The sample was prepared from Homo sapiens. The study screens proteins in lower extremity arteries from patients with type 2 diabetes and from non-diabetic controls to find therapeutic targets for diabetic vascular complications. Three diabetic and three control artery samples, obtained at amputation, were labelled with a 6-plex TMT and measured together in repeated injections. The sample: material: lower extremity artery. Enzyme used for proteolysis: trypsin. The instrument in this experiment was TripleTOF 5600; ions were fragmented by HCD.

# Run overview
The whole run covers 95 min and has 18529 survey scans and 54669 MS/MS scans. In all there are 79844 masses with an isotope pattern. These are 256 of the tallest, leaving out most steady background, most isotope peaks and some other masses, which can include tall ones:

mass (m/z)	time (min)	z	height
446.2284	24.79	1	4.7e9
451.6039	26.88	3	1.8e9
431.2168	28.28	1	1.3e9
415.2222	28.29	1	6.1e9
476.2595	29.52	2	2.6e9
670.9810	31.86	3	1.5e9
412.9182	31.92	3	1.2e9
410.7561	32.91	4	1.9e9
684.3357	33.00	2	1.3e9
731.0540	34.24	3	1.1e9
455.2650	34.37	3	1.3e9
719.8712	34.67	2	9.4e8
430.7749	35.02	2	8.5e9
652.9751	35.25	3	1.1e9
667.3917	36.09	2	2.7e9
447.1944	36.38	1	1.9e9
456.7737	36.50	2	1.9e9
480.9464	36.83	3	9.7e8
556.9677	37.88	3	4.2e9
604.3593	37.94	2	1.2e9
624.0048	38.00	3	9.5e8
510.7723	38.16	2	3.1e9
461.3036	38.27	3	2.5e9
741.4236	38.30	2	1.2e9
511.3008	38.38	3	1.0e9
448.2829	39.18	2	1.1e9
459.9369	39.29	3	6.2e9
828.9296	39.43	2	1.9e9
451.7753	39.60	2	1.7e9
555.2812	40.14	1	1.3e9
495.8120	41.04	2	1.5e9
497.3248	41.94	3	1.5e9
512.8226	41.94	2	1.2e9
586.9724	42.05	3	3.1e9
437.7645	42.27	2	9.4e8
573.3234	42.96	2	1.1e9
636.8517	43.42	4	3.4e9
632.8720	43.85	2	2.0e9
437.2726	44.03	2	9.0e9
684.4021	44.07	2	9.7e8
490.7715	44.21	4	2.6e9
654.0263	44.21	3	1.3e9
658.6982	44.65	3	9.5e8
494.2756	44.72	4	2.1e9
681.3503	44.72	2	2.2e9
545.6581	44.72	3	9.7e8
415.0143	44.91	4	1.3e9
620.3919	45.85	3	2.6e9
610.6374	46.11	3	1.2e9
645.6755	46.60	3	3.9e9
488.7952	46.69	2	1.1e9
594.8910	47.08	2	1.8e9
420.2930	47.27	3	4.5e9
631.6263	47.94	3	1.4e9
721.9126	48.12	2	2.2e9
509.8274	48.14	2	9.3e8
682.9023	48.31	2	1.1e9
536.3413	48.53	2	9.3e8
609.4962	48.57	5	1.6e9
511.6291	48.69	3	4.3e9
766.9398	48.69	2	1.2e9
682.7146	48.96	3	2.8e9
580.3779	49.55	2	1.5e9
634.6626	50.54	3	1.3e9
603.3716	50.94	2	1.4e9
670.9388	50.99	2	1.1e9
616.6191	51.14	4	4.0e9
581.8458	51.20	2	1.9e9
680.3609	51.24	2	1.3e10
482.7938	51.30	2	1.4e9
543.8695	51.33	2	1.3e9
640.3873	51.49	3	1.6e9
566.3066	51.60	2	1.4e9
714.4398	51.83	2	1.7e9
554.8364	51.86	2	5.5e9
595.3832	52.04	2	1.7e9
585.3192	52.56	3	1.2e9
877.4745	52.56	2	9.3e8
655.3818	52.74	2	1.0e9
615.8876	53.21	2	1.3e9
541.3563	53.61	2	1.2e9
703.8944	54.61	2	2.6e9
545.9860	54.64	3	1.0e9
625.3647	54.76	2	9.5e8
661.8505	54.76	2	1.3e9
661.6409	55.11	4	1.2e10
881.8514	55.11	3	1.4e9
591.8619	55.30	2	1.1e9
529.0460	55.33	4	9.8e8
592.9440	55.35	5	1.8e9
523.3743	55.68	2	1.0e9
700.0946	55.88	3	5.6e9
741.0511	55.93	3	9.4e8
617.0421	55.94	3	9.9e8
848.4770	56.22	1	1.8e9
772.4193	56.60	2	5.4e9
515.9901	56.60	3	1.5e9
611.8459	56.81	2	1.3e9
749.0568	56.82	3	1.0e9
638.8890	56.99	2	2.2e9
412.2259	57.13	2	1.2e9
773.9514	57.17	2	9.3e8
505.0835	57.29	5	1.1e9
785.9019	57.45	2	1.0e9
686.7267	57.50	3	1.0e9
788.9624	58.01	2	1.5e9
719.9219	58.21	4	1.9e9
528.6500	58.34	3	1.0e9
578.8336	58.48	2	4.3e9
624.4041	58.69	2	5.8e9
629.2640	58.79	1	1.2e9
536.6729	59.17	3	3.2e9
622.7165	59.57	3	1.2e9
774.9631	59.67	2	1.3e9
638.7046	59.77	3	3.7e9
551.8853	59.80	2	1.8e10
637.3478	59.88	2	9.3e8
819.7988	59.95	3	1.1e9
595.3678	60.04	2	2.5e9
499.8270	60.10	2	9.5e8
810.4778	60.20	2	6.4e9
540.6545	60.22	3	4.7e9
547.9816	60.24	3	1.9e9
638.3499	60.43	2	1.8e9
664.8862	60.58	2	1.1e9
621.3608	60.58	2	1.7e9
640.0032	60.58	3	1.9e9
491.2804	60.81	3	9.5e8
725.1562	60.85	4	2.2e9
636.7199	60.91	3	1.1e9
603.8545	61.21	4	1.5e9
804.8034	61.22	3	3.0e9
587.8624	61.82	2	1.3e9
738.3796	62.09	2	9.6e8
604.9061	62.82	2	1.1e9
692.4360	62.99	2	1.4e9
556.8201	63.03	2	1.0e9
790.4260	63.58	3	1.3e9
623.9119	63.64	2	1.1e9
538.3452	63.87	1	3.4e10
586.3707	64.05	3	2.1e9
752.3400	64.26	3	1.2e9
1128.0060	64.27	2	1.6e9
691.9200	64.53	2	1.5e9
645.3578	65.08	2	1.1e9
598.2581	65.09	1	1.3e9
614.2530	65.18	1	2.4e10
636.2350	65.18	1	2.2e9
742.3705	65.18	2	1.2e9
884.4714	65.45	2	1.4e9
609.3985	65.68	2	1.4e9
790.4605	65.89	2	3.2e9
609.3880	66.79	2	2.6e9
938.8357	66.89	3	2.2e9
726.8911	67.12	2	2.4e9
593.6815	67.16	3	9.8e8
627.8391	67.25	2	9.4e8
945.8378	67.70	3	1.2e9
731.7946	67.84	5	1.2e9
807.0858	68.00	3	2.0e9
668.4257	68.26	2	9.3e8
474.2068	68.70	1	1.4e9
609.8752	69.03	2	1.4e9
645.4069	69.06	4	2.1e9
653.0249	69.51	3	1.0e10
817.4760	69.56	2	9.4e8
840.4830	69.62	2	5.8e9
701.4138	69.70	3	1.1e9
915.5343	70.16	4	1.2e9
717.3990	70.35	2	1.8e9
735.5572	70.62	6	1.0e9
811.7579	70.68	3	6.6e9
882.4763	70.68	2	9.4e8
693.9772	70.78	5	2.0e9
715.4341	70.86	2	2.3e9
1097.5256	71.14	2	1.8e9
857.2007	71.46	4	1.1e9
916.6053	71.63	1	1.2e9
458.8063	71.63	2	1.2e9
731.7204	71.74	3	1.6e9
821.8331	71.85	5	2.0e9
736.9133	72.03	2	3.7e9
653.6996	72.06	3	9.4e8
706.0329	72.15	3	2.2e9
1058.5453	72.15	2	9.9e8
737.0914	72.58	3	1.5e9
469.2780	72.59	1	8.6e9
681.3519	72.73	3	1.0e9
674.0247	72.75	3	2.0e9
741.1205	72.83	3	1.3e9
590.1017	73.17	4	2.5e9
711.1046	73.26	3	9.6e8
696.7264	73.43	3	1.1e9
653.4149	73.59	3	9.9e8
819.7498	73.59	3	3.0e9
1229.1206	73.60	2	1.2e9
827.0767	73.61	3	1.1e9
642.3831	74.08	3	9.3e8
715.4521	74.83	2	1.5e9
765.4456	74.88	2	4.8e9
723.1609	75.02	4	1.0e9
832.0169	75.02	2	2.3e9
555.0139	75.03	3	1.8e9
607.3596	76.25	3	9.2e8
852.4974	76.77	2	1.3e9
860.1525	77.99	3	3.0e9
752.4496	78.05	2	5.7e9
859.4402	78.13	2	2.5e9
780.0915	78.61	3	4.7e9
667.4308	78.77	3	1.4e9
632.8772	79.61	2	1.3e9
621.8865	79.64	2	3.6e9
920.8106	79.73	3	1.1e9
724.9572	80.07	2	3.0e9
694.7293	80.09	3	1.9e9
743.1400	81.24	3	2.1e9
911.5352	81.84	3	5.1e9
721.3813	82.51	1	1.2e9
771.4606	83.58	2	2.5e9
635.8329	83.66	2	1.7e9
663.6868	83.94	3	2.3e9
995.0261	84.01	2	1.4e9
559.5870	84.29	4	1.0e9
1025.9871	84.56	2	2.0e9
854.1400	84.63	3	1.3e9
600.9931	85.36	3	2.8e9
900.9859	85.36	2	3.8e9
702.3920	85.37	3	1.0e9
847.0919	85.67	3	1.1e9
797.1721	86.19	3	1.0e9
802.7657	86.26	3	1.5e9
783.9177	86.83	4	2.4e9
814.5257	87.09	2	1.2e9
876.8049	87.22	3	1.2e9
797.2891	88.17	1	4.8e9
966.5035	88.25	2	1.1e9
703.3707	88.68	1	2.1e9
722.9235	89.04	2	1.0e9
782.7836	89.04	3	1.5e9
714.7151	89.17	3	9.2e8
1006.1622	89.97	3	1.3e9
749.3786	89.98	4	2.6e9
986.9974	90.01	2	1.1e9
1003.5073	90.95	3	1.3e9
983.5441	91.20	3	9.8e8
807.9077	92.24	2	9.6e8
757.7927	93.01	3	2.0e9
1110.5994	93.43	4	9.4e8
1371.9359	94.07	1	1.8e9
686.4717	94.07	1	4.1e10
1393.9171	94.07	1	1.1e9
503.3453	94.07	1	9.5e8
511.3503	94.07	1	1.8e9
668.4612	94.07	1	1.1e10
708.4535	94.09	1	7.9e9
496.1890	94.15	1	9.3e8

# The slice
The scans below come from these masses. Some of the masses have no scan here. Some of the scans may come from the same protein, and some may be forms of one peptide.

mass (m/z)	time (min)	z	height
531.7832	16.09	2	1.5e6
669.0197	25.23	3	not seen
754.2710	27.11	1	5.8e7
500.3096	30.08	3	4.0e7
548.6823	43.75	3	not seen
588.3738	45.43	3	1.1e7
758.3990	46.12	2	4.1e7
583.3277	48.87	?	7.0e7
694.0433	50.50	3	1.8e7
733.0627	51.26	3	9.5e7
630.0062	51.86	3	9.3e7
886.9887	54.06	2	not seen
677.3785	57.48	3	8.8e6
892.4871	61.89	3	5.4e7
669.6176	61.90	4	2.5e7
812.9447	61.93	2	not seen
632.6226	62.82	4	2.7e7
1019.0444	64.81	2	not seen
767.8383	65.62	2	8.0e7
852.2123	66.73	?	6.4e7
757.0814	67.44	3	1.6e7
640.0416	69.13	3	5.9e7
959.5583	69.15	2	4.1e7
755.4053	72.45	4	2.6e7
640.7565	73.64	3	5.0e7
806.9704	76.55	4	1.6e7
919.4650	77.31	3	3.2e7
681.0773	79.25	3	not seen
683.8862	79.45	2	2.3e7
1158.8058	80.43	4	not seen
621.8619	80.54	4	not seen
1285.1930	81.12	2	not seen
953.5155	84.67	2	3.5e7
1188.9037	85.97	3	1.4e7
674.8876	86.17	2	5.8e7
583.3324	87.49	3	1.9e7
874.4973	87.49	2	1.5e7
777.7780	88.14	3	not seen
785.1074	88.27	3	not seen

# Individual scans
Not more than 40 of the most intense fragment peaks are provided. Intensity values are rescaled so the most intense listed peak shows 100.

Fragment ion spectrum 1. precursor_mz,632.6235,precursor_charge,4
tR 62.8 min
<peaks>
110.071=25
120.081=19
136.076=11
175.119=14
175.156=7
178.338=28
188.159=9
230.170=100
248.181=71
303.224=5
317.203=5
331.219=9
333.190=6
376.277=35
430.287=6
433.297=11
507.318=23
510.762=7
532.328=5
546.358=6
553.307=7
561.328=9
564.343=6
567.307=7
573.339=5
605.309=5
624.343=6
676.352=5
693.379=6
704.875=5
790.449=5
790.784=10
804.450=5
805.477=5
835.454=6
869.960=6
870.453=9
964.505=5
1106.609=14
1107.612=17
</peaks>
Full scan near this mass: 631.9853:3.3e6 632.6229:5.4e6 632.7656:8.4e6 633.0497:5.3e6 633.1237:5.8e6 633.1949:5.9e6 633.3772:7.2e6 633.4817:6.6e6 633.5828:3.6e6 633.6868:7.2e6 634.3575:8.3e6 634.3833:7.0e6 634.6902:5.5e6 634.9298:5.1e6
Likeliest peptide: [TMT6plex]-TIEK[TMT6plex]FEK[TMT6plex]EAAEMGK[TMT6plex] 0.99
Annotation:
120.081 F immonium
230.170 intact tag
303.224 a1
331.219 b1
376.277 y1
433.297 y2
564.343 y3
573.339 b3
676.352 y4-NH3
693.379 y4
835.454 y6
964.505 y7

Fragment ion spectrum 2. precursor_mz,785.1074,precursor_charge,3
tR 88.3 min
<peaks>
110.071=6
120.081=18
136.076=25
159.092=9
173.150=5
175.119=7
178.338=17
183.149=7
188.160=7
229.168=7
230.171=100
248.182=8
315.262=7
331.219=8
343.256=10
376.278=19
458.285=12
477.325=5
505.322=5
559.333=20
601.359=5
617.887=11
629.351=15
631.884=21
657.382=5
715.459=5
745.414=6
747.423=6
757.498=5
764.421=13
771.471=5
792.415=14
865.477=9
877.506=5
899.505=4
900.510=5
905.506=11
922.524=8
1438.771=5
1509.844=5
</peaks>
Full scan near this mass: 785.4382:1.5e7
Likeliest peptide: [TMT6plex]-TIDWVAFAEIIPQNQK[TMT6plex] plus a sodium ion in place of a proton (+21.982 Da), site not determined 0.40
Annotation:
120.081 F immonium
159.092 W immonium
230.171 intact tag
331.219 b1
376.278 y1
559.333 b3
601.359 y3-NH3
745.414 b4
1509.844 y11

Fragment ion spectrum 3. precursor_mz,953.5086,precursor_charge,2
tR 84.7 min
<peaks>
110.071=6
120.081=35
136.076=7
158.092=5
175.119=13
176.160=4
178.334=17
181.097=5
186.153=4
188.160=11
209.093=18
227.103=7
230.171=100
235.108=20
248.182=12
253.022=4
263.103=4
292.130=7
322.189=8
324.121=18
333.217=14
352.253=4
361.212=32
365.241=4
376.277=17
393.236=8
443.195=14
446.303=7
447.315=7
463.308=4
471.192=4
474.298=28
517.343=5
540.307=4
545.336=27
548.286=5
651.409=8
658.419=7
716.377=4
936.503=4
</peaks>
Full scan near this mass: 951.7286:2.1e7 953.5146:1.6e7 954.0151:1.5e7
Likeliest peptide: [TMT6plex]-MLAIYDGFDGFAK[TMT6plex] 0.90
Annotation:
120.081 F immonium
136.076 Y immonium
230.171 intact tag
333.217 a1
361.212 b1
376.277 y1
446.303 a2
447.315 y2
474.298 b2
517.343 a3
545.336 b3
651.409 y4
658.419 b4
936.503 b6

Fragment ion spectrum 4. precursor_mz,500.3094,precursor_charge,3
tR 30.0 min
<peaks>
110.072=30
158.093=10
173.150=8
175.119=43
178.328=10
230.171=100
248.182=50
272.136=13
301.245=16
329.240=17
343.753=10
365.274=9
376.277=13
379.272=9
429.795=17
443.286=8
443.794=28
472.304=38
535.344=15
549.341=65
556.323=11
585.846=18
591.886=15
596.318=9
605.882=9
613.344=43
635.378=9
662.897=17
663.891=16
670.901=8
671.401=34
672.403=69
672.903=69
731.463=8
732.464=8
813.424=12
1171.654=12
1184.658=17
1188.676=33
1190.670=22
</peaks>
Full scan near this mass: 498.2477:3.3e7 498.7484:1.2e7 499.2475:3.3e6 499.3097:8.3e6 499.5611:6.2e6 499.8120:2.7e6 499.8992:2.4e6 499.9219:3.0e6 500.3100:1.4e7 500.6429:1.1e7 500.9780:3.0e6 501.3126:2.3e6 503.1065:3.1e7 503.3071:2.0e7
Likeliest peptide: [TMT6plex]-VK[TMT6plex]AEGPGLNR 0.99
Annotation:
158.093 y1-NH3
175.119 y1
230.171 intact tag
272.136 y2-NH3
301.245 a1
329.240 b1
343.753 b2^2
379.272 b3^2
443.794 b4^2
472.304 b5^2
549.341 b7^2
556.323 y5
585.846 y9^2
596.318 y6-NH3
605.882 b8^2
613.344 y6
813.424 y8

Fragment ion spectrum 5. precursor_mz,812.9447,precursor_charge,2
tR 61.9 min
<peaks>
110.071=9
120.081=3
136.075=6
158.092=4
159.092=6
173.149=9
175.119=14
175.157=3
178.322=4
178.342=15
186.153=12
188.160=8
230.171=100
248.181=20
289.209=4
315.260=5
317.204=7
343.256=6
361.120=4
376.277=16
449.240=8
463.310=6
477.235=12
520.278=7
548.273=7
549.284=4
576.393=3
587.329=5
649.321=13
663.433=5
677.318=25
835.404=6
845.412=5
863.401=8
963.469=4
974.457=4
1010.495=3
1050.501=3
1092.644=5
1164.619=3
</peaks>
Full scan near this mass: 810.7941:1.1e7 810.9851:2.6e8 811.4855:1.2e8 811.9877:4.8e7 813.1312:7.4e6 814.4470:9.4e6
Likeliest peptide: [TMT6plex]-SC[Carbamidomethyl]AEWVSLSK[TMT6plex] 0.99
Annotation:
159.092 W immonium
230.171 intact tag
289.209 a1
317.204 b1
361.120 C[Carbamidomethyl]AE internal
376.277 y1
449.240 a2
463.310 y2
477.235 b2
520.278 a3
548.273 b3
576.393 y3
649.321 a4
663.433 y4
677.318 b4
835.404 a5
863.401 b5

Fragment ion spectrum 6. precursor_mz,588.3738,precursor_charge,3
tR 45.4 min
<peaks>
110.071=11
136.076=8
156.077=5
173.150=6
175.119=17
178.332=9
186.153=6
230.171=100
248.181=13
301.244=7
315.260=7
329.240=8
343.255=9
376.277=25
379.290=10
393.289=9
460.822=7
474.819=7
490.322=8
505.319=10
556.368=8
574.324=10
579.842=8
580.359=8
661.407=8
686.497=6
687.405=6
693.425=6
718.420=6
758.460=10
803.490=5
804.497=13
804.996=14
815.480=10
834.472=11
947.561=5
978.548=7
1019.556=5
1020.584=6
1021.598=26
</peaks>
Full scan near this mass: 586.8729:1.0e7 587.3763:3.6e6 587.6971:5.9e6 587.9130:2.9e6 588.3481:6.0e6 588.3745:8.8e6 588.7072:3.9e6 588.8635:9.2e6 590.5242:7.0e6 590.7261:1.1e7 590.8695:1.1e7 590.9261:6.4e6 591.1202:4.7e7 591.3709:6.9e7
Likeliest peptide: [TMT6plex]-VK[TMT6plex]VYGPGVEK[TMT6plex] 0.99
Annotation:
136.076 Y immonium
230.171 intact tag
301.244 a1
329.240 b1
376.277 y1
393.289 b3^2
474.819 b4^2
505.319 y2
661.407 y4
686.497 b2
758.460 y5
815.480 y6
978.548 y7

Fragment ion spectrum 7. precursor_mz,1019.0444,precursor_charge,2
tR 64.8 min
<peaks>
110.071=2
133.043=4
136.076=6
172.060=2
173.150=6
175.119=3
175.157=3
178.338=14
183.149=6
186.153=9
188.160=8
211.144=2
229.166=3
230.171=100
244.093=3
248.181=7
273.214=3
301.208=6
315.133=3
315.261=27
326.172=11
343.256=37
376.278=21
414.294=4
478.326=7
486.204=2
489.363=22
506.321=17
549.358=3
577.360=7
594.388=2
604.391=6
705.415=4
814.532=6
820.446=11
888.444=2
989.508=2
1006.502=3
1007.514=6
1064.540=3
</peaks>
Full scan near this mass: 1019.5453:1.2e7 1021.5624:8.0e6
Likeliest peptide: [TMT6plex]-LYAQDADGC[Carbamidomethyl]PIDIK[TMT6plex] 0.99
Annotation:
133.043 C(cam) immonium
136.076 Y immonium
183.149 PI-CO internal
211.144 PI internal
230.171 intact tag
244.093 QD internal
315.133 AQD internal
315.261 a1
326.172 PID internal
343.256 b1
376.278 y1
478.326 a2
486.204 C[Carbamidomethyl]PID internal
489.363 y2
506.321 b2
549.358 a3
577.360 b3
604.391 y3
705.415 b4
814.532 y5
820.446 b5
1006.502 b7

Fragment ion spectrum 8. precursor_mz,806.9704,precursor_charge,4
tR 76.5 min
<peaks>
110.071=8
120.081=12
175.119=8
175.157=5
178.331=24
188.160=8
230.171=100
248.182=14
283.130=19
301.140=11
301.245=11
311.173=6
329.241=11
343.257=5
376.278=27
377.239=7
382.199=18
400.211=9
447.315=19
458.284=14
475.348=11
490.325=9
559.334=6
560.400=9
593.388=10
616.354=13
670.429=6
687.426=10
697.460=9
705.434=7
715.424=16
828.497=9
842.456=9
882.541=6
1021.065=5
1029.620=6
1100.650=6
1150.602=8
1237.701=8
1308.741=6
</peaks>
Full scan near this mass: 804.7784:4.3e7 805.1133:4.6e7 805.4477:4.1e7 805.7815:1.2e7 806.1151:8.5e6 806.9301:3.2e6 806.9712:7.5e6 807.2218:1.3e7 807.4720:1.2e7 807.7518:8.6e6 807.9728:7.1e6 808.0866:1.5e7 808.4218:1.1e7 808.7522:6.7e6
Likeliest peptide: [TMT6plex]-VETGVLK[TMT6plex]PGMVVTFAPVNVTTEVK[TMT6plex], carrying a sodium ion in place of a proton (+21.982 Da) at an undetermined site 0.90
Annotation:
120.081 F immonium
230.171 intact tag
301.245 a1
311.173 PVN internal
329.241 b1
376.278 y1
458.284 b2
475.348 y2
559.334 b3
593.388 b7^2
616.354 b4
670.429 b9^2
687.426 a5
715.424 b5
1237.701 y9
1308.741 y10

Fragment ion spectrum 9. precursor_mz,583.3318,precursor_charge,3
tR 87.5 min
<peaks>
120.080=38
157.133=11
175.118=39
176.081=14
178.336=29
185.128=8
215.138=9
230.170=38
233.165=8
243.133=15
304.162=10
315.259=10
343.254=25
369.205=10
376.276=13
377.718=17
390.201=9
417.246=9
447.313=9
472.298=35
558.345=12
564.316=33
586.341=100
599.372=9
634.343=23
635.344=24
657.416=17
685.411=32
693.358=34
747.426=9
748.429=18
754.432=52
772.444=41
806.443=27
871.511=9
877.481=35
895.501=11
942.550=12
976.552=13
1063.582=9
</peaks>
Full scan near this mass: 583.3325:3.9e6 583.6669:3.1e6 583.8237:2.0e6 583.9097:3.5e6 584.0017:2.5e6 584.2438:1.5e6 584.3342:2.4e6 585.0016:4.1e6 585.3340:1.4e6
Likeliest peptide: [TMT6plex]-LENVSVALEFLER 0.99
Annotation:
120.080 F immonium
157.133 AL-CO internal
175.118 y1
185.128 AL internal
215.138 LE-CO internal
230.170 intact tag
243.133 LE internal
304.162 y2
315.259 a1
343.254 b1
390.201 LEF internal
417.246 y3
472.298 b2
558.345 a3
564.316 y4
586.341 b3
657.416 a4
685.411 b4
693.358 y5
754.432 b5-H2O
772.444 b5
806.443 y6
871.511 b6
877.481 y7
942.550 b7
976.552 y8
1063.582 y9

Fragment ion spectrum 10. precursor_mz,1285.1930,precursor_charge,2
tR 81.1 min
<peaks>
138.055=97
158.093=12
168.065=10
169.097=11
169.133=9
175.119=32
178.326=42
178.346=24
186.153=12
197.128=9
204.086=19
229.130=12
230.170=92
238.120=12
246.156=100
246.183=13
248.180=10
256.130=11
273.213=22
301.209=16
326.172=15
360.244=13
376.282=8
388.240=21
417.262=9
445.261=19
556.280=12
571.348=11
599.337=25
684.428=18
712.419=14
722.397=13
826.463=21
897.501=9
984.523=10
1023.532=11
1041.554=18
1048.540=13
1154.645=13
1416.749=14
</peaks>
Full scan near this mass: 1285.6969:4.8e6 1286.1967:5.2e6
Likeliest peptide: [TMT6plex]-ASGPGLNASGIPASLPVEFTIDAR 0.99
Annotation:
158.093 y1-NH3
169.097 PA internal
169.133 PV-CO internal
175.119 y1
197.128 PV internal
229.130 y2-NH3
230.170 intact tag
238.120 PAS-H2O internal
246.156 y2
256.130 PAS internal
273.213 a1
301.209 b1
326.172 PVE internal
360.244 a2
388.240 b2
417.262 a3
445.261 b3
599.337 b5
684.428 a6
712.419 b6
826.463 b7
897.501 b8
984.523 b9
1041.554 b10
1154.645 b11

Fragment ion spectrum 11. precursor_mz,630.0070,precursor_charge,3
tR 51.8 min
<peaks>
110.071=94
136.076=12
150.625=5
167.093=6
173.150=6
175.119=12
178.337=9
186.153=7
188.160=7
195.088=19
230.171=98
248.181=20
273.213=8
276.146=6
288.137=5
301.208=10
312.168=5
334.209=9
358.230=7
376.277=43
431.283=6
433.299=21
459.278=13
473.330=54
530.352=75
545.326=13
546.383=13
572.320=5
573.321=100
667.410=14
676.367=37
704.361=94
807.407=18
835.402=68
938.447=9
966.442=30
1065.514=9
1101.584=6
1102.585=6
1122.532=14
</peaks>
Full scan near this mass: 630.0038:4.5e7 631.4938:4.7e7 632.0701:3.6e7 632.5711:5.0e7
Likeliest peptide: [TMT6plex]-AGTNMMMVGVHGPK[TMT6plex] 0.99
Annotation:
110.071 H immonium
167.093 HG-CO internal
195.088 HG internal
230.171 intact tag
273.213 a1
288.137 MVG internal
301.208 b1
334.209 y4^2
358.230 b2
376.277 y1
431.283 a3
459.278 b3
473.330 y2
530.352 y3
545.326 a4
573.321 b4
667.410 y4
676.367 a5
704.361 b5
807.407 a6
835.402 b6
938.447 a7
966.442 b7
1065.514 b8
1122.532 b9

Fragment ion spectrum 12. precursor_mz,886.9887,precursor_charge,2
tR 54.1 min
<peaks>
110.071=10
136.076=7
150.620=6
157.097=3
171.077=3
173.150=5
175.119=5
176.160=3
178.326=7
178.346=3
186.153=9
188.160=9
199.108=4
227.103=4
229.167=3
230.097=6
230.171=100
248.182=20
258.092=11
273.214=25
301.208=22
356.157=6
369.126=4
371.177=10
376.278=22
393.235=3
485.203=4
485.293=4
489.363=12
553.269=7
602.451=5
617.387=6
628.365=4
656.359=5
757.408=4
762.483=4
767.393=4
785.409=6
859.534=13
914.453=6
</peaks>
Likeliest peptide: [TMT6plex]-APSGNEEPC[Carbamidomethyl]LLK[TMT6plex] 0.99
Annotation:
230.171 intact tag
273.214 a1
301.208 b1
356.157 PSGN internal
371.177 PC[Carbamidomethyl]L internal
376.278 y1
485.203 PSGNE internal
485.293 b3
489.363 y2
602.451 y3
628.365 a5
656.359 b5
757.408 a6
762.483 y4
767.393 b6-H2O
785.409 b6
859.534 y5
914.453 b7

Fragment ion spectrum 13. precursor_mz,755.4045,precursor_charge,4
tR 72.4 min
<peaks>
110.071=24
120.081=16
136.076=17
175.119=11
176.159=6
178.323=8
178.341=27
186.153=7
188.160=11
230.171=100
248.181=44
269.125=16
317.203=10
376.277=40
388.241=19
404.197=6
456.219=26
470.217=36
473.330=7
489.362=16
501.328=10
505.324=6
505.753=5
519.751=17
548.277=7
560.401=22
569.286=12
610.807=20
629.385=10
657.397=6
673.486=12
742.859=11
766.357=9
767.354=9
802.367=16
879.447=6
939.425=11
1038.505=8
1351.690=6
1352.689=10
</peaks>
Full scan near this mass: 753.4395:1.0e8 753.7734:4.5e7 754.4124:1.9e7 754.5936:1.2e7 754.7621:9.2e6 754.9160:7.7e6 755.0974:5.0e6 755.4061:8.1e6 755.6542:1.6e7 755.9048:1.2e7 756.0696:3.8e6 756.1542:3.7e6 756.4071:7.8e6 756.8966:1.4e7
Likeliest peptide: [TMT6plex]-EC[Carbamidomethyl]PEGHVVTYTPMAPGNYLIAIK[TMT6plex] 0.90
Annotation:
110.071 H immonium
136.076 Y immonium
230.171 intact tag
269.125 PGN internal
376.277 y1
470.217 b6^2
489.362 y2
519.751 b7^2
560.401 y3
569.286 b8^2
610.807 b9-H2O^2
673.486 y4
742.859 b11-H2O^2
802.367 b5
939.425 b6
1038.505 b7

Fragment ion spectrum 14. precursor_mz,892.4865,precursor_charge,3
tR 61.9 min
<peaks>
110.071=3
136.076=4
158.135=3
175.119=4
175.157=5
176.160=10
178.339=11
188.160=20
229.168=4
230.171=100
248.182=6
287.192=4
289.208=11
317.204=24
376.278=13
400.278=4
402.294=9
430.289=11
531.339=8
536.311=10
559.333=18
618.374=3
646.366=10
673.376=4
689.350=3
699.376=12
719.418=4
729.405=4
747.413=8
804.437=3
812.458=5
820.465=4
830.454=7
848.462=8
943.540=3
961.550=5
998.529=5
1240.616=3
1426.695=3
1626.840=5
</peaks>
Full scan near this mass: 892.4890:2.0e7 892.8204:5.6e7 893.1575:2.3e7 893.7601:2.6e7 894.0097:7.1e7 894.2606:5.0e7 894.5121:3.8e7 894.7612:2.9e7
Likeliest peptide: [TMT6plex]-SLESTTLTEK[TMT6plex]EGEIYC[Carbamidomethyl]K[TMT6plex] 0.99
Annotation:
136.076 Y immonium
230.171 intact tag
289.208 a1
317.204 b1
376.278 y1
402.294 a2
430.289 b2
531.339 a3
536.311 y2
559.333 b3
618.374 a4
646.366 b4
673.376 EK[TMT6plex]EG internal
699.376 y3
719.418 a5
729.405 b5-H2O
747.413 b5
812.458 y4
820.465 a6
830.454 b6-H2O
848.462 b6
943.540 b7-H2O
961.550 b7
998.529 y6

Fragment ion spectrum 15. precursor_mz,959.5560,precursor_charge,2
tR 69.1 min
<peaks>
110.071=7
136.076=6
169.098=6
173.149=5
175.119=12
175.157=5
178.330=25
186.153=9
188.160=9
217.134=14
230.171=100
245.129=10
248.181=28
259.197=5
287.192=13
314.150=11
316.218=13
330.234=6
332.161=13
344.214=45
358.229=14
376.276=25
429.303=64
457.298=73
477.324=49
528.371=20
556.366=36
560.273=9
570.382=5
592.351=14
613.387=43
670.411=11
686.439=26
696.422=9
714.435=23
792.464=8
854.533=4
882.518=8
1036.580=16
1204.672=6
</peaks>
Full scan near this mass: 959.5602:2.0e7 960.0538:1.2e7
Likeliest peptide: [TMT6plex]-GGLVGTPAPFSIDTK[TMT6plex] 0.99
Annotation:
169.098 PA internal
217.134 PF-CO internal
230.171 intact tag
245.129 PF internal
259.197 a1
287.192 b1
314.150 PFS-H2O internal
316.218 a2
332.161 PFS internal
344.214 b2
376.276 y1
429.303 a3
457.298 b3
477.324 y2
528.371 a4
556.366 b4
560.273 PFSID internal
592.351 y3
613.387 b5
686.439 a6
696.422 b6-H2O
714.435 b6
792.464 y5
854.533 a8
882.518 b8
1036.580 y7
1204.672 y9

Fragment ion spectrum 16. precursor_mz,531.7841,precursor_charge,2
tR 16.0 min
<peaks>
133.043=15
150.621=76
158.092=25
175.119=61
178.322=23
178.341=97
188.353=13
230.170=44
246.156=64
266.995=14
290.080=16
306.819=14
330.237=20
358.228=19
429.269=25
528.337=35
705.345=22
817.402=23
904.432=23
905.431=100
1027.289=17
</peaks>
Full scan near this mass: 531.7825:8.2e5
Likeliest peptide: [TMT6plex]-QAVC[Carbamidomethyl]EAR 0.98
Annotation:
133.043 C(cam) immonium
158.092 y1-NH3
175.119 y1
230.170 intact tag
246.156 y2
330.237 a1
358.228 b1
429.269 b2
528.337 b3
705.345 y6
817.402 b5

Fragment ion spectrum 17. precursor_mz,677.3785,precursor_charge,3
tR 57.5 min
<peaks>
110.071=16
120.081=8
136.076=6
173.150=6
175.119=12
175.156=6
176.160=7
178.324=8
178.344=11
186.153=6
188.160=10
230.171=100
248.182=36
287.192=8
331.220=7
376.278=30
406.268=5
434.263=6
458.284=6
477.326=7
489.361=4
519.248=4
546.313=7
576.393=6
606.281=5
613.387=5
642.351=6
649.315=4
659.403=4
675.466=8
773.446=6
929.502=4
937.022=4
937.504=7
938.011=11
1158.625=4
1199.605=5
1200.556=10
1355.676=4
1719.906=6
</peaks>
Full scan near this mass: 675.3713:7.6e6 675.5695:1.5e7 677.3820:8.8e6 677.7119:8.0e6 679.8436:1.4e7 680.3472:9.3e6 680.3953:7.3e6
Likeliest peptide: [TMT6plex]-TSQLNVGTSTDVSLK[TMT6plex] with a sodium ion in place of a proton (+21.982 Da) (unlocalised) 0.90
Annotation:
230.171 intact tag
331.220 b1
376.278 y1
489.361 y2
546.313 b3
576.393 y3
659.403 b4
675.466 y4
773.446 b5
1158.625 y9
1355.676 b11

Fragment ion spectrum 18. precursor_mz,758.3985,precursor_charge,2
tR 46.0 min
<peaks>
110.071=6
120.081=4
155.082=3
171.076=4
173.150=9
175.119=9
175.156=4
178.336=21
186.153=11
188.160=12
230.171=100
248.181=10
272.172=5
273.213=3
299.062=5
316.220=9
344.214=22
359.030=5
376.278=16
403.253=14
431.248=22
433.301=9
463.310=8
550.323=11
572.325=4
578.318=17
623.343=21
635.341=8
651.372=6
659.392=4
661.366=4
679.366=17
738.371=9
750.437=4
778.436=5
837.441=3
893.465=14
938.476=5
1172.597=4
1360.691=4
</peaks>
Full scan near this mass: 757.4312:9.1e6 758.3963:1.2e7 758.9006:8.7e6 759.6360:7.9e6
Likeliest peptide: [TMT6plex]-NSFTVDC[Carbamidomethyl]SK[TMT6plex] 0.99
Annotation:
120.081 F immonium
230.171 intact tag
316.220 a1
344.214 b1
376.278 y1
403.253 a2
431.248 b2
463.310 y2
550.323 a3
578.318 b3
623.343 y3
651.372 a4
679.366 b4
738.371 y4
750.437 a5
778.436 b5
837.441 y5
893.465 b6
1172.597 y8

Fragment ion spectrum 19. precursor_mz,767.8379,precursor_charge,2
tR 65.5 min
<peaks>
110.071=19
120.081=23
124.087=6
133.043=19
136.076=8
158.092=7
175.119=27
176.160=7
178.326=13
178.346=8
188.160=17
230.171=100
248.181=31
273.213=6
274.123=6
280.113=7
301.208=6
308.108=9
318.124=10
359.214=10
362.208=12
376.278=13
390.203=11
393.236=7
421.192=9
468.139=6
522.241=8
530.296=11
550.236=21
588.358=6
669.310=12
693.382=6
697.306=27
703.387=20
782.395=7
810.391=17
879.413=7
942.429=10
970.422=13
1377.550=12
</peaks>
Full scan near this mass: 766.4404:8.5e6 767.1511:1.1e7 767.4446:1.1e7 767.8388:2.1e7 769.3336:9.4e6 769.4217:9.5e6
Likeliest peptide: [TMT6plex]-C[Carbamidomethyl]C[Carbamidomethyl]FLC[Carbamidomethyl]MVC[Carbamidomethyl]R 0.99
Annotation:
120.081 F immonium
133.043 C(cam) immonium
158.092 y1-NH3
175.119 y1
230.171 intact tag
318.124 y2-NH3
362.208 a1
390.203 b1
421.192 C[Carbamidomethyl]FL internal
522.241 a2
550.236 b2
669.310 a3
697.306 b3
782.395 a4
810.391 b4
942.429 a5
970.422 b5

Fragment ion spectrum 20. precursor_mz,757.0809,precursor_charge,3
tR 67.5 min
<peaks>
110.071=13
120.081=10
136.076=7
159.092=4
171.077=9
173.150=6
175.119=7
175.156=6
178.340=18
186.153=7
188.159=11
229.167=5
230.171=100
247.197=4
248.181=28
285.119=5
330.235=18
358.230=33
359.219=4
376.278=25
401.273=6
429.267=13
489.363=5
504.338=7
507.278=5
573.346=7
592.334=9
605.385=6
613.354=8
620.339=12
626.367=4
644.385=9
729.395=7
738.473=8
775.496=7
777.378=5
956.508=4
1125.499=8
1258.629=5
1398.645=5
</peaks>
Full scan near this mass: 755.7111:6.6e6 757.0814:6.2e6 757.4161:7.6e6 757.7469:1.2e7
Likeliest peptide: [TMT6plex]-QAPSIATIGSTC[Carbamidomethyl]DLNLK[TMT6plex] with a sodium ion in place of a proton (+21.982 Da) (unlocalised) 0.40
Annotation:
230.171 intact tag
330.235 a1
358.230 b1
376.278 y1
401.273 a2
429.267 b2
489.363 y2
613.354 b4
956.508 y16^2
1258.629 y9

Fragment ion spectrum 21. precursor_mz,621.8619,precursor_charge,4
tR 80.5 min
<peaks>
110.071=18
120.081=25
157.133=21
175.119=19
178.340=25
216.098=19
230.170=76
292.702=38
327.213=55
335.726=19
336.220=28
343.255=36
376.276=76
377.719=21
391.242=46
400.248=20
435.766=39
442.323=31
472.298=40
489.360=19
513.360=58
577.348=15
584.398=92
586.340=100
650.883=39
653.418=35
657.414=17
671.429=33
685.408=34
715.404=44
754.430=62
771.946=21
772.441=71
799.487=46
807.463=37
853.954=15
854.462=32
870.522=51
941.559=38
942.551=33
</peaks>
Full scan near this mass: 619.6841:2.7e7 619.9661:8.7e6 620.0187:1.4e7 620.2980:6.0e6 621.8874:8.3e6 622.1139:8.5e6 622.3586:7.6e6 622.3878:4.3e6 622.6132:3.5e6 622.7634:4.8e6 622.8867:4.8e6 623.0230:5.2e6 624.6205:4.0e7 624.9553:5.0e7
Compared with scan 9, this peptide measures about 736.44 Da heavier. Shared peaks include that scan's b1, b2, b3, b4, b5 and b7.
Likeliest peptide: [TMT6plex]-LENVSVALEFLEREHIK[TMT6plex] 0.99
Annotation:
110.071 H immonium
120.081 F immonium
230.170 intact tag
343.255 b1
376.276 y1
472.298 b2
489.360 y2
577.348 y7^2
586.340 b3
650.883 y8^2
657.414 a4
685.408 b4
715.404 y9^2
754.430 b5-H2O
771.946 y10^2
772.441 b5
807.463 y11^2
942.551 b7
Further peaks fit a co-eluting peptide: [TMT6plex]-LVAASQAALGL, charge 2, m/z 621.89; its peaks: b2 442.323, b3 513.360, b4 584.398, b5 671.429, b6 799.487, b7 870.522, b8 941.559

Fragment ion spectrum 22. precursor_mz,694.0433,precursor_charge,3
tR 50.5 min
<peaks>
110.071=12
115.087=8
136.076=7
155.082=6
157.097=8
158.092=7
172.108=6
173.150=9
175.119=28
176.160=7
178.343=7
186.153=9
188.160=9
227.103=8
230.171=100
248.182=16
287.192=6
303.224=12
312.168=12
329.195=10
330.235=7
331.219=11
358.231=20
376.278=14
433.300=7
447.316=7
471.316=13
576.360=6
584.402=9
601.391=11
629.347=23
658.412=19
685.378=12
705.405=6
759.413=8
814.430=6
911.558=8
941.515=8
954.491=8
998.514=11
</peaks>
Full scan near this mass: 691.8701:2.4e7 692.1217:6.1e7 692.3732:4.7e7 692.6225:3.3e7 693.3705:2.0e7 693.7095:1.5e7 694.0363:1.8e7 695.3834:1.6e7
Likeliest peptide: [TMT6plex]-TPEAGLAGRPSPWTTPGR 0.90
Annotation:
158.092 y1-NH3
175.119 y1
230.171 intact tag
303.224 a1
312.168 y3-NH3
329.195 y3
331.219 b1
685.378 b5
814.430 y7
998.514 y9

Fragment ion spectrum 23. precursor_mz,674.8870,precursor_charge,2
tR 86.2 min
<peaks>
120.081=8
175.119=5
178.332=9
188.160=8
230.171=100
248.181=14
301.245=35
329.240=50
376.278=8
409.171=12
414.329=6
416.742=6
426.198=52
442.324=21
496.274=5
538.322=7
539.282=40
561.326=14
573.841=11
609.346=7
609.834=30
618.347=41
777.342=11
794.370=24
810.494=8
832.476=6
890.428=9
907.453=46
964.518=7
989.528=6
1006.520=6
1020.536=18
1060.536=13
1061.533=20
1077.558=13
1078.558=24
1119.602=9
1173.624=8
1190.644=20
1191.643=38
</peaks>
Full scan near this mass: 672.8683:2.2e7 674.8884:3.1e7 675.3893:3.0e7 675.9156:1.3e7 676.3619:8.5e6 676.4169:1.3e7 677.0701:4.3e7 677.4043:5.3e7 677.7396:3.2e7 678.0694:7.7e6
Likeliest peptide: [TMT6plex]-VLPGVDALSNI + a sodium ion in place of a proton (+21.982 Da) (site open) 0.40
Annotation:
230.171 intact tag
301.245 a1
329.240 b1
409.171 D[Cation:Na]ALS internal
414.329 a2
442.324 b2
832.476 b6
890.428 y9-NH3
907.453 y9
1020.536 y10

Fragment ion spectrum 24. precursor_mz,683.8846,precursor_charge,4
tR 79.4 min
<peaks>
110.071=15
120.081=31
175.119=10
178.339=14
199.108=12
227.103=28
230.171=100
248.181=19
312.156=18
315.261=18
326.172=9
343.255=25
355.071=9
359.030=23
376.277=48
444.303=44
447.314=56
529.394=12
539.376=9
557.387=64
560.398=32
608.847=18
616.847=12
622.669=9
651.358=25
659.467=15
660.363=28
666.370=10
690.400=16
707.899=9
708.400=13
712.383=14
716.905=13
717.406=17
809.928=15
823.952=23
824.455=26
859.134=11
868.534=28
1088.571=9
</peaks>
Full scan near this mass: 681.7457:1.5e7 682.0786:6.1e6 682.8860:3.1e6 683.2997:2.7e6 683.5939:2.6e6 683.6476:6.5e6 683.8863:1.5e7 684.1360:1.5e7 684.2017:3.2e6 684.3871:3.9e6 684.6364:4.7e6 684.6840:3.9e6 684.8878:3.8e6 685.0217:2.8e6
Likeliest peptide: [TMT6plex]-ITLPVDFVTADK[TMT6plex]FDENAK[TMT6plex] with a sodium ion in place of a proton (+21.982 Da); the site is not settled 0.40
Annotation:
120.081 F immonium
230.171 intact tag
312.156 PVD internal
315.261 a1
343.255 b1
376.277 y1
444.303 b2
447.314 y2
529.394 a3
539.376 b3-H2O
557.387 b3
690.400 y4
809.928 y10^2
868.534 b6
1088.571 y15^2

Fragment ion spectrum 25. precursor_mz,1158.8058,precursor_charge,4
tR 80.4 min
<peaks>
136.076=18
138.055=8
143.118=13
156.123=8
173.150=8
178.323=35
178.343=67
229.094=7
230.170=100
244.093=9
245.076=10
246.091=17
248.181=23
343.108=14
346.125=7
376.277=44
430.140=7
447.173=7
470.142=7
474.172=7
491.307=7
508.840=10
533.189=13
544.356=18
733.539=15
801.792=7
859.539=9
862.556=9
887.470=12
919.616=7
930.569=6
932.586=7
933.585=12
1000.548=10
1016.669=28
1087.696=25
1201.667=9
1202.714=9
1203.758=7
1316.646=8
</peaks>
Likeliest peptide: [Acetyl]-MMNNSGYSDAGLGLGDETDEMPSTEK[TMT6plex]DLAEDAPWK[TMT6plex]K[TMT6plex] 0.60
Annotation:
136.076 Y immonium
230.170 intact tag
244.093 DAG internal
346.125 DET internal
376.277 y1
508.840 y4^2
533.189 b4
544.356 y5^2
733.539 y2
887.470 PSTEK[TMT6plex]D internal
919.616 y3
1016.669 y4
1087.696 y5
1201.667 y15^2
1202.714 y6

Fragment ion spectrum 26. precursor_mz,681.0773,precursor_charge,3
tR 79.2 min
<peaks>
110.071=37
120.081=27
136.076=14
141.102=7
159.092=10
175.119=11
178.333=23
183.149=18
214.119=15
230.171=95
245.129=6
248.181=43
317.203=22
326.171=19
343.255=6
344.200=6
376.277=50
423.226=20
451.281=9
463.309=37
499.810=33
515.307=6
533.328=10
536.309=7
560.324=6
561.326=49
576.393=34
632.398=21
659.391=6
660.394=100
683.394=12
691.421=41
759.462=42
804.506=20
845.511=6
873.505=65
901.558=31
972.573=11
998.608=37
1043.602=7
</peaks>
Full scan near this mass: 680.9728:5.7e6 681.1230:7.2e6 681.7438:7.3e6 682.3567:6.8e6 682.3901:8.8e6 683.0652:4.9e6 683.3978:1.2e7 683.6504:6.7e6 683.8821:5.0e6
Likeliest peptide: [TMT6plex]-SPFVVNVAPPLDLSK[TMT6plex] 0.99
Annotation:
120.081 F immonium
214.119 VN internal
230.171 intact tag
245.129 PF internal
317.203 b1
326.171 PLD internal
344.200 PFV internal
376.277 y1
423.226 PPLD internal
451.281 y6^2
463.309 y2
499.810 y7^2
533.328 a3
536.309 PPLDL internal
561.326 b3
576.393 y3
632.398 a4
660.394 b4
691.421 y4
759.462 b5
804.506 y5
845.511 a6
873.505 b6
901.558 y6
972.573 b7
998.608 y7

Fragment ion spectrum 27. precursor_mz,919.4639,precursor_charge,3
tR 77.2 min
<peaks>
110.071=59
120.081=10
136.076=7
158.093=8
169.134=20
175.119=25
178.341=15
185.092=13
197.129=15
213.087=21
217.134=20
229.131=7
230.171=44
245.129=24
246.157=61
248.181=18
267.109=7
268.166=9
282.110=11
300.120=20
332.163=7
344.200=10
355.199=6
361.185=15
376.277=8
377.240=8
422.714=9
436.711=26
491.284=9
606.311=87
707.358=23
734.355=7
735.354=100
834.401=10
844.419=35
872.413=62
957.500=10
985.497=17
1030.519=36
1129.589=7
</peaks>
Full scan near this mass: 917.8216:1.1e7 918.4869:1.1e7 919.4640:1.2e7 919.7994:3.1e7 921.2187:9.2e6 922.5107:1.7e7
Likeliest peptide: [TMT6plex]-FNDEHIPDSPFVVPVASLSDDAR 0.99
Annotation:
110.071 H immonium
120.081 F immonium
158.093 y1-NH3
169.134 VP-CO internal
175.119 y1
185.092 SP internal
197.129 VP internal
213.087 PD internal
217.134 PF-CO internal
229.131 y2-NH3
230.171 intact tag
245.129 PF internal
246.157 y2
267.109 EH internal
268.166 PVA internal
282.110 PDS-H2O internal
300.120 PDS internal
332.163 SPF internal
344.200 PFV internal
355.199 PVAS internal
361.185 y3
377.240 b1
436.711 b5^2
491.284 b2
606.311 b3
707.358 a4
735.354 b4
834.401 y8
844.419 a5
872.413 b5
957.500 a6
985.497 b6
1030.519 y10
1129.589 y11

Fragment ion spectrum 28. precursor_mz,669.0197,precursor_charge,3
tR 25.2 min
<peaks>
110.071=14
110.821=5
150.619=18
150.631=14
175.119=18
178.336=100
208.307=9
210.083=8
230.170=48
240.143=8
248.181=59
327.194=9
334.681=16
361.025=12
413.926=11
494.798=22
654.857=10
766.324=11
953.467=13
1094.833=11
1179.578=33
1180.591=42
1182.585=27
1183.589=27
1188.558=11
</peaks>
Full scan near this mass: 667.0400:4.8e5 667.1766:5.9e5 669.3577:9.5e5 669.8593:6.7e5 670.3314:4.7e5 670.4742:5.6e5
Likeliest peptide: none found

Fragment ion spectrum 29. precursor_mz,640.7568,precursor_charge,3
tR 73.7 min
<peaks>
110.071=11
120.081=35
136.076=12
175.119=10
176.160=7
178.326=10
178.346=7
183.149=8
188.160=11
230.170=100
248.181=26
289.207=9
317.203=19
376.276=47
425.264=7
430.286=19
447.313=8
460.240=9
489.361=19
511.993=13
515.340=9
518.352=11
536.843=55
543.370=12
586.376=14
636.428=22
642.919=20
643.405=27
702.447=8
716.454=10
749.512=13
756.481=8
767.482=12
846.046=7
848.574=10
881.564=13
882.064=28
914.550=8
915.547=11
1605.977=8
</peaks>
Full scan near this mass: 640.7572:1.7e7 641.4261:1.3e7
Likeliest peptide: [TMT6plex]-SLLGK[TMT6plex]DVLFLK[TMT6plex] 0.99
Annotation:
120.081 F immonium
230.170 intact tag
289.207 a1
317.203 b1
376.276 y1
430.286 b2
489.361 y2
536.843 b6^2
543.370 b3
586.376 b7^2
636.428 y3
642.919 b8^2
716.454 b9^2
749.512 y4
848.574 y5

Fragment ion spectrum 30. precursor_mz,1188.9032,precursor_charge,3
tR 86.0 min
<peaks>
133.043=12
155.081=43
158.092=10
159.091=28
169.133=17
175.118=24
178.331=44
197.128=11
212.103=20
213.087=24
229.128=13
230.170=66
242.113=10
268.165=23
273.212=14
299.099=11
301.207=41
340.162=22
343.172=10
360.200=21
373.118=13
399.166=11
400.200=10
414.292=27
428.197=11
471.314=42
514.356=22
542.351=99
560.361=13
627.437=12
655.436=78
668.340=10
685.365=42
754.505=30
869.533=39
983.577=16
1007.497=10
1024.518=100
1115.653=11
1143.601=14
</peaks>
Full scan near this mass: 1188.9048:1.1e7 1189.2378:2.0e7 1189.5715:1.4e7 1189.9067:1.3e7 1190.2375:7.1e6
Likeliest peptide: [TMT6plex]-ALGALVDNC[Carbamidomethyl]APGLC[Carbamidomethyl]PDWEAWDPNQPVENAR 0.90
Annotation:
133.043 C(cam) immonium
155.081 PG internal
158.092 y1-NH3
159.091 W immonium
169.133 PV-CO internal
175.118 y1
197.128 PV internal
212.103 PN internal
213.087 PD internal
229.128 y2-NH3
230.170 intact tag
268.165 PGL internal
273.212 a1
301.207 b1
340.162 PNQ internal
343.172 y3-NH3
360.200 y3
373.118 C[Carbamidomethyl]PD internal
399.166 PDW internal
414.292 b2
428.197 PGLC[Carbamidomethyl] internal
471.314 b3
514.356 a4
542.351 b4
627.437 a5
655.436 b5
668.340 y6-NH3
685.365 y6
754.505 b6
869.533 b7
983.577 b8
1007.497 y9-NH3
1024.518 y9
1143.601 b9

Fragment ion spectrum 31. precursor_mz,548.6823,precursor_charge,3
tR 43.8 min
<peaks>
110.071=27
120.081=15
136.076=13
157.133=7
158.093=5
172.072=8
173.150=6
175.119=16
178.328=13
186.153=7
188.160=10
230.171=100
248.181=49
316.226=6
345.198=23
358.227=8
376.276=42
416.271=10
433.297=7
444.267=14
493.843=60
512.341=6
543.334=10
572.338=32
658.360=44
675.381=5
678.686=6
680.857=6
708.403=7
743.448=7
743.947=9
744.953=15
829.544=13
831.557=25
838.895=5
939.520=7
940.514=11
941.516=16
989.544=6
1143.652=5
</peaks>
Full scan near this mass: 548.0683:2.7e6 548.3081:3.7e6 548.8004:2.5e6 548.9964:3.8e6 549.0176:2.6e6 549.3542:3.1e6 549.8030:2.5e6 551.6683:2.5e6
Likeliest peptide: [TMT6plex]-DVVDPGK[TMT6plex]VK[TMT6plex] 0.98
Annotation:
230.171 intact tag
345.198 b1
376.276 y1
416.271 a2
444.267 b2
493.843 y5^2
512.341 PGK[TMT6plex] internal
543.334 b3
658.360 b4

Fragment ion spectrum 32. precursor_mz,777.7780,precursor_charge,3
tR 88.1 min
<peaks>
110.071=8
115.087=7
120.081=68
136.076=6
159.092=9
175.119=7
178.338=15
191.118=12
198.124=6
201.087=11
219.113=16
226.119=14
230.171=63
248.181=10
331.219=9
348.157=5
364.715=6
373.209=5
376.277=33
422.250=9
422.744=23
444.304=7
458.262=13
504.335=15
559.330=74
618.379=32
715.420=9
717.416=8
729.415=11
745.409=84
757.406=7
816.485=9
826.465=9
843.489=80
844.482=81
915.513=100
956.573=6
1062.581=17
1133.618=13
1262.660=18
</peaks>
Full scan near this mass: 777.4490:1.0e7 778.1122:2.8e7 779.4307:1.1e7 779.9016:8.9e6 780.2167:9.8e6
Likeliest peptide: [TMT6plex]-TIDWVAFAEIIPQNQK[TMT6plex] 0.99
Annotation:
120.081 F immonium
159.092 W immonium
191.118 AF-CO internal
198.124 PQ-CO internal
201.087 AE internal
219.113 AF internal
226.119 PQ internal
230.171 intact tag
331.219 b1
348.157 FAE internal
376.277 y1
422.250 y5^2
444.304 b2
504.335 y2
559.330 b3
618.379 y3
717.416 a4
729.415 y4-NH3
745.409 b4
816.485 a5
826.465 b5-H2O
843.489 y5
844.482 b5
915.513 b6
956.573 y6
1062.581 b7
1133.618 b8
1262.660 b9

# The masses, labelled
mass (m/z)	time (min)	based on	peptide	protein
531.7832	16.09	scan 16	[TMT6plex]-QAVC[Carbamidomethyl]EAR	FBLIM1
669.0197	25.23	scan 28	no label	-
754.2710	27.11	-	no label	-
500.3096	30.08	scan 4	[TMT6plex]-VK[TMT6plex]AEGPGLNR	FLNC
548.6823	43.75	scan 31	[TMT6plex]-DVVDPGK[TMT6plex]VK[TMT6plex]	FLNC
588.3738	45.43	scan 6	[TMT6plex]-VK[TMT6plex]VYGPGVEK[TMT6plex]	FLNC
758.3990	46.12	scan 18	[TMT6plex]-NSFTVDC[Carbamidomethyl]SK[TMT6plex]	FLNC
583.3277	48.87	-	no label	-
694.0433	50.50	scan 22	[TMT6plex]-TPEAGLAGRPSPWTTPGR	FBLIM1
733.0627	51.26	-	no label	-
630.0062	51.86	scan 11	[TMT6plex]-AGTNMMMVGVHGPK[TMT6plex]	FLNC
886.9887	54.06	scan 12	[TMT6plex]-APSGNEEPC[Carbamidomethyl]LLK[TMT6plex]	FLNC
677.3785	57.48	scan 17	[TMT6plex]-TSQLNVGTSTDVSLK[TMT6plex], carrying a sodium ion in place of a proton (+21.982 Da) at an undetermined site	FLNC
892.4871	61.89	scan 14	[TMT6plex]-SLESTTLTEK[TMT6plex]EGEIYC[Carbamidomethyl]K[TMT6plex]	CSRP2
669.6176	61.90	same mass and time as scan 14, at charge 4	[TMT6plex]-SLESTTLTEK[TMT6plex]EGEIYC[Carbamidomethyl]K[TMT6plex]	CSRP2
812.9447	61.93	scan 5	[TMT6plex]-SC[Carbamidomethyl]AEWVSLSK[TMT6plex]	ATP5PD
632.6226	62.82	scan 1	[TMT6plex]-TIEK[TMT6plex]FEK[TMT6plex]EAAEMGK[TMT6plex]	EEF1A1 (or a close relative)
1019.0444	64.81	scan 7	[TMT6plex]-LYAQDADGC[Carbamidomethyl]PIDIK[TMT6plex]	FLNC
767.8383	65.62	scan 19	[TMT6plex]-C[Carbamidomethyl]C[Carbamidomethyl]FLC[Carbamidomethyl]MVC[Carbamidomethyl]R	CSRP2
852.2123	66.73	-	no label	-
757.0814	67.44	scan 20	[TMT6plex]-QAPSIATIGSTC[Carbamidomethyl]DLNLK[TMT6plex] with a sodium ion in place of a proton (+21.982 Da) (unlocalised) (only a guess)	FLNC, if the peptide is right
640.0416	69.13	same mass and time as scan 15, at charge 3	[TMT6plex]-GGLVGTPAPFSIDTK[TMT6plex]	FLNC
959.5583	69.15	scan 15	[TMT6plex]-GGLVGTPAPFSIDTK[TMT6plex]	FLNC
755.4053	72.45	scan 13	[TMT6plex]-EC[Carbamidomethyl]PEGHVVTYTPMAPGNYLIAIK[TMT6plex]	FLNC
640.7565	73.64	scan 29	[TMT6plex]-SLLGK[TMT6plex]DVLFLK[TMT6plex]	PGK1 (or a close relative)
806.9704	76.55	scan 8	[TMT6plex]-VETGVLK[TMT6plex]PGMVVTFAPVNVTTEVK[TMT6plex] and a sodium ion in place of a proton (+21.982 Da), position not fixed by the fragments	EEF1A1 (or a close relative)
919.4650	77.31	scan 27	[TMT6plex]-FNDEHIPDSPFVVPVASLSDDAR	FLNC
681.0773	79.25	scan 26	[TMT6plex]-SPFVVNVAPPLDLSK[TMT6plex]	FLNC
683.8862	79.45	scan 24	[TMT6plex]-ITLPVDFVTADK[TMT6plex]FDENAK[TMT6plex], carrying a sodium ion in place of a proton (+21.982 Da) at an undetermined site (only a guess)	PGK1, if the peptide is right
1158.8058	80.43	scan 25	[Acetyl]-MMNNSGYSDAGLGLGDETDEMPSTEK[TMT6plex]DLAEDAPWK[TMT6plex]K[TMT6plex] (uncertain)	FLNC, if the peptide is right
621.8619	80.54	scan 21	[TMT6plex]-LENVSVALEFLEREHIK[TMT6plex]	FLNC
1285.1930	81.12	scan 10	[TMT6plex]-ASGPGLNASGIPASLPVEFTIDAR	FLNC
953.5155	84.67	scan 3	[TMT6plex]-MLAIYDGFDGFAK[TMT6plex]	PFKP
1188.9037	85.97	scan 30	[TMT6plex]-ALGALVDNC[Carbamidomethyl]APGLC[Carbamidomethyl]PDWEAWDPNQPVENAR	FLNC
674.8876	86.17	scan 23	[TMT6plex]-VLPGVDALSNI, carrying a sodium ion in place of a proton (+21.982 Da) at an undetermined site (only a guess)	PGK1, if the peptide is right
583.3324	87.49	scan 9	[TMT6plex]-LENVSVALEFLER	FLNC
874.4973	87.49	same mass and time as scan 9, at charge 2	[TMT6plex]-LENVSVALEFLER	FLNC
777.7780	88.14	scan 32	[TMT6plex]-TIDWVAFAEIIPQNQK[TMT6plex]	ATP5PD
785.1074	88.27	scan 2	[TMT6plex]-TIDWVAFAEIIPQNQK[TMT6plex] with a sodium ion in place of a proton (+21.982 Da) (unlocalised) (only a guess)	ATP5PD, if the peptide is right

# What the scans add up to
- Scans 1 and 8: 2 peptides of Elongation factor 1-alpha 1 (EEF1A1, P68104). These scans cover residues 38-51 and 267-290 of its 462 residues. Each could also come from a close relative.
- Scans 4, 6, 7, 9, 10, 11, 12, 13, 15, 17, 18, 21, 26, 27, 30 and 31: 16 peptides of Filamin-C (FLNC, Q14315). These scans cover residues 97-113, 190-219, 704-717, 767-776, 870-879, 954-968, 1074-1088, 1439-1447, 1544-1567, 1954-1968, 1983-1994, 2387-2409, 2554-2576 and 2654-2676 of its 2725 residues. Scans 20 and 25 may belong here too.
- Scans 5 and 32: 2 peptides of ATP synthase peripheral stalk subunit d, mitochondrial (ATP5PD, O75947). These scans cover residues 10-25 and 100-109 of its 161 residues. Scan 2 may belong here too.
- Scans 14 and 19: 2 peptides of Cysteine and glycine-rich protein 2 (CSRP2, Q16527). These scans cover residues 33-41 and 152-168 of its 193 residues.
- Scans 16 and 22: 2 peptides of Filamin-binding LIM protein 1 (FBLIM1, Q8WUP2). These scans cover residues 32-38 and 51-68 of its 373 residues.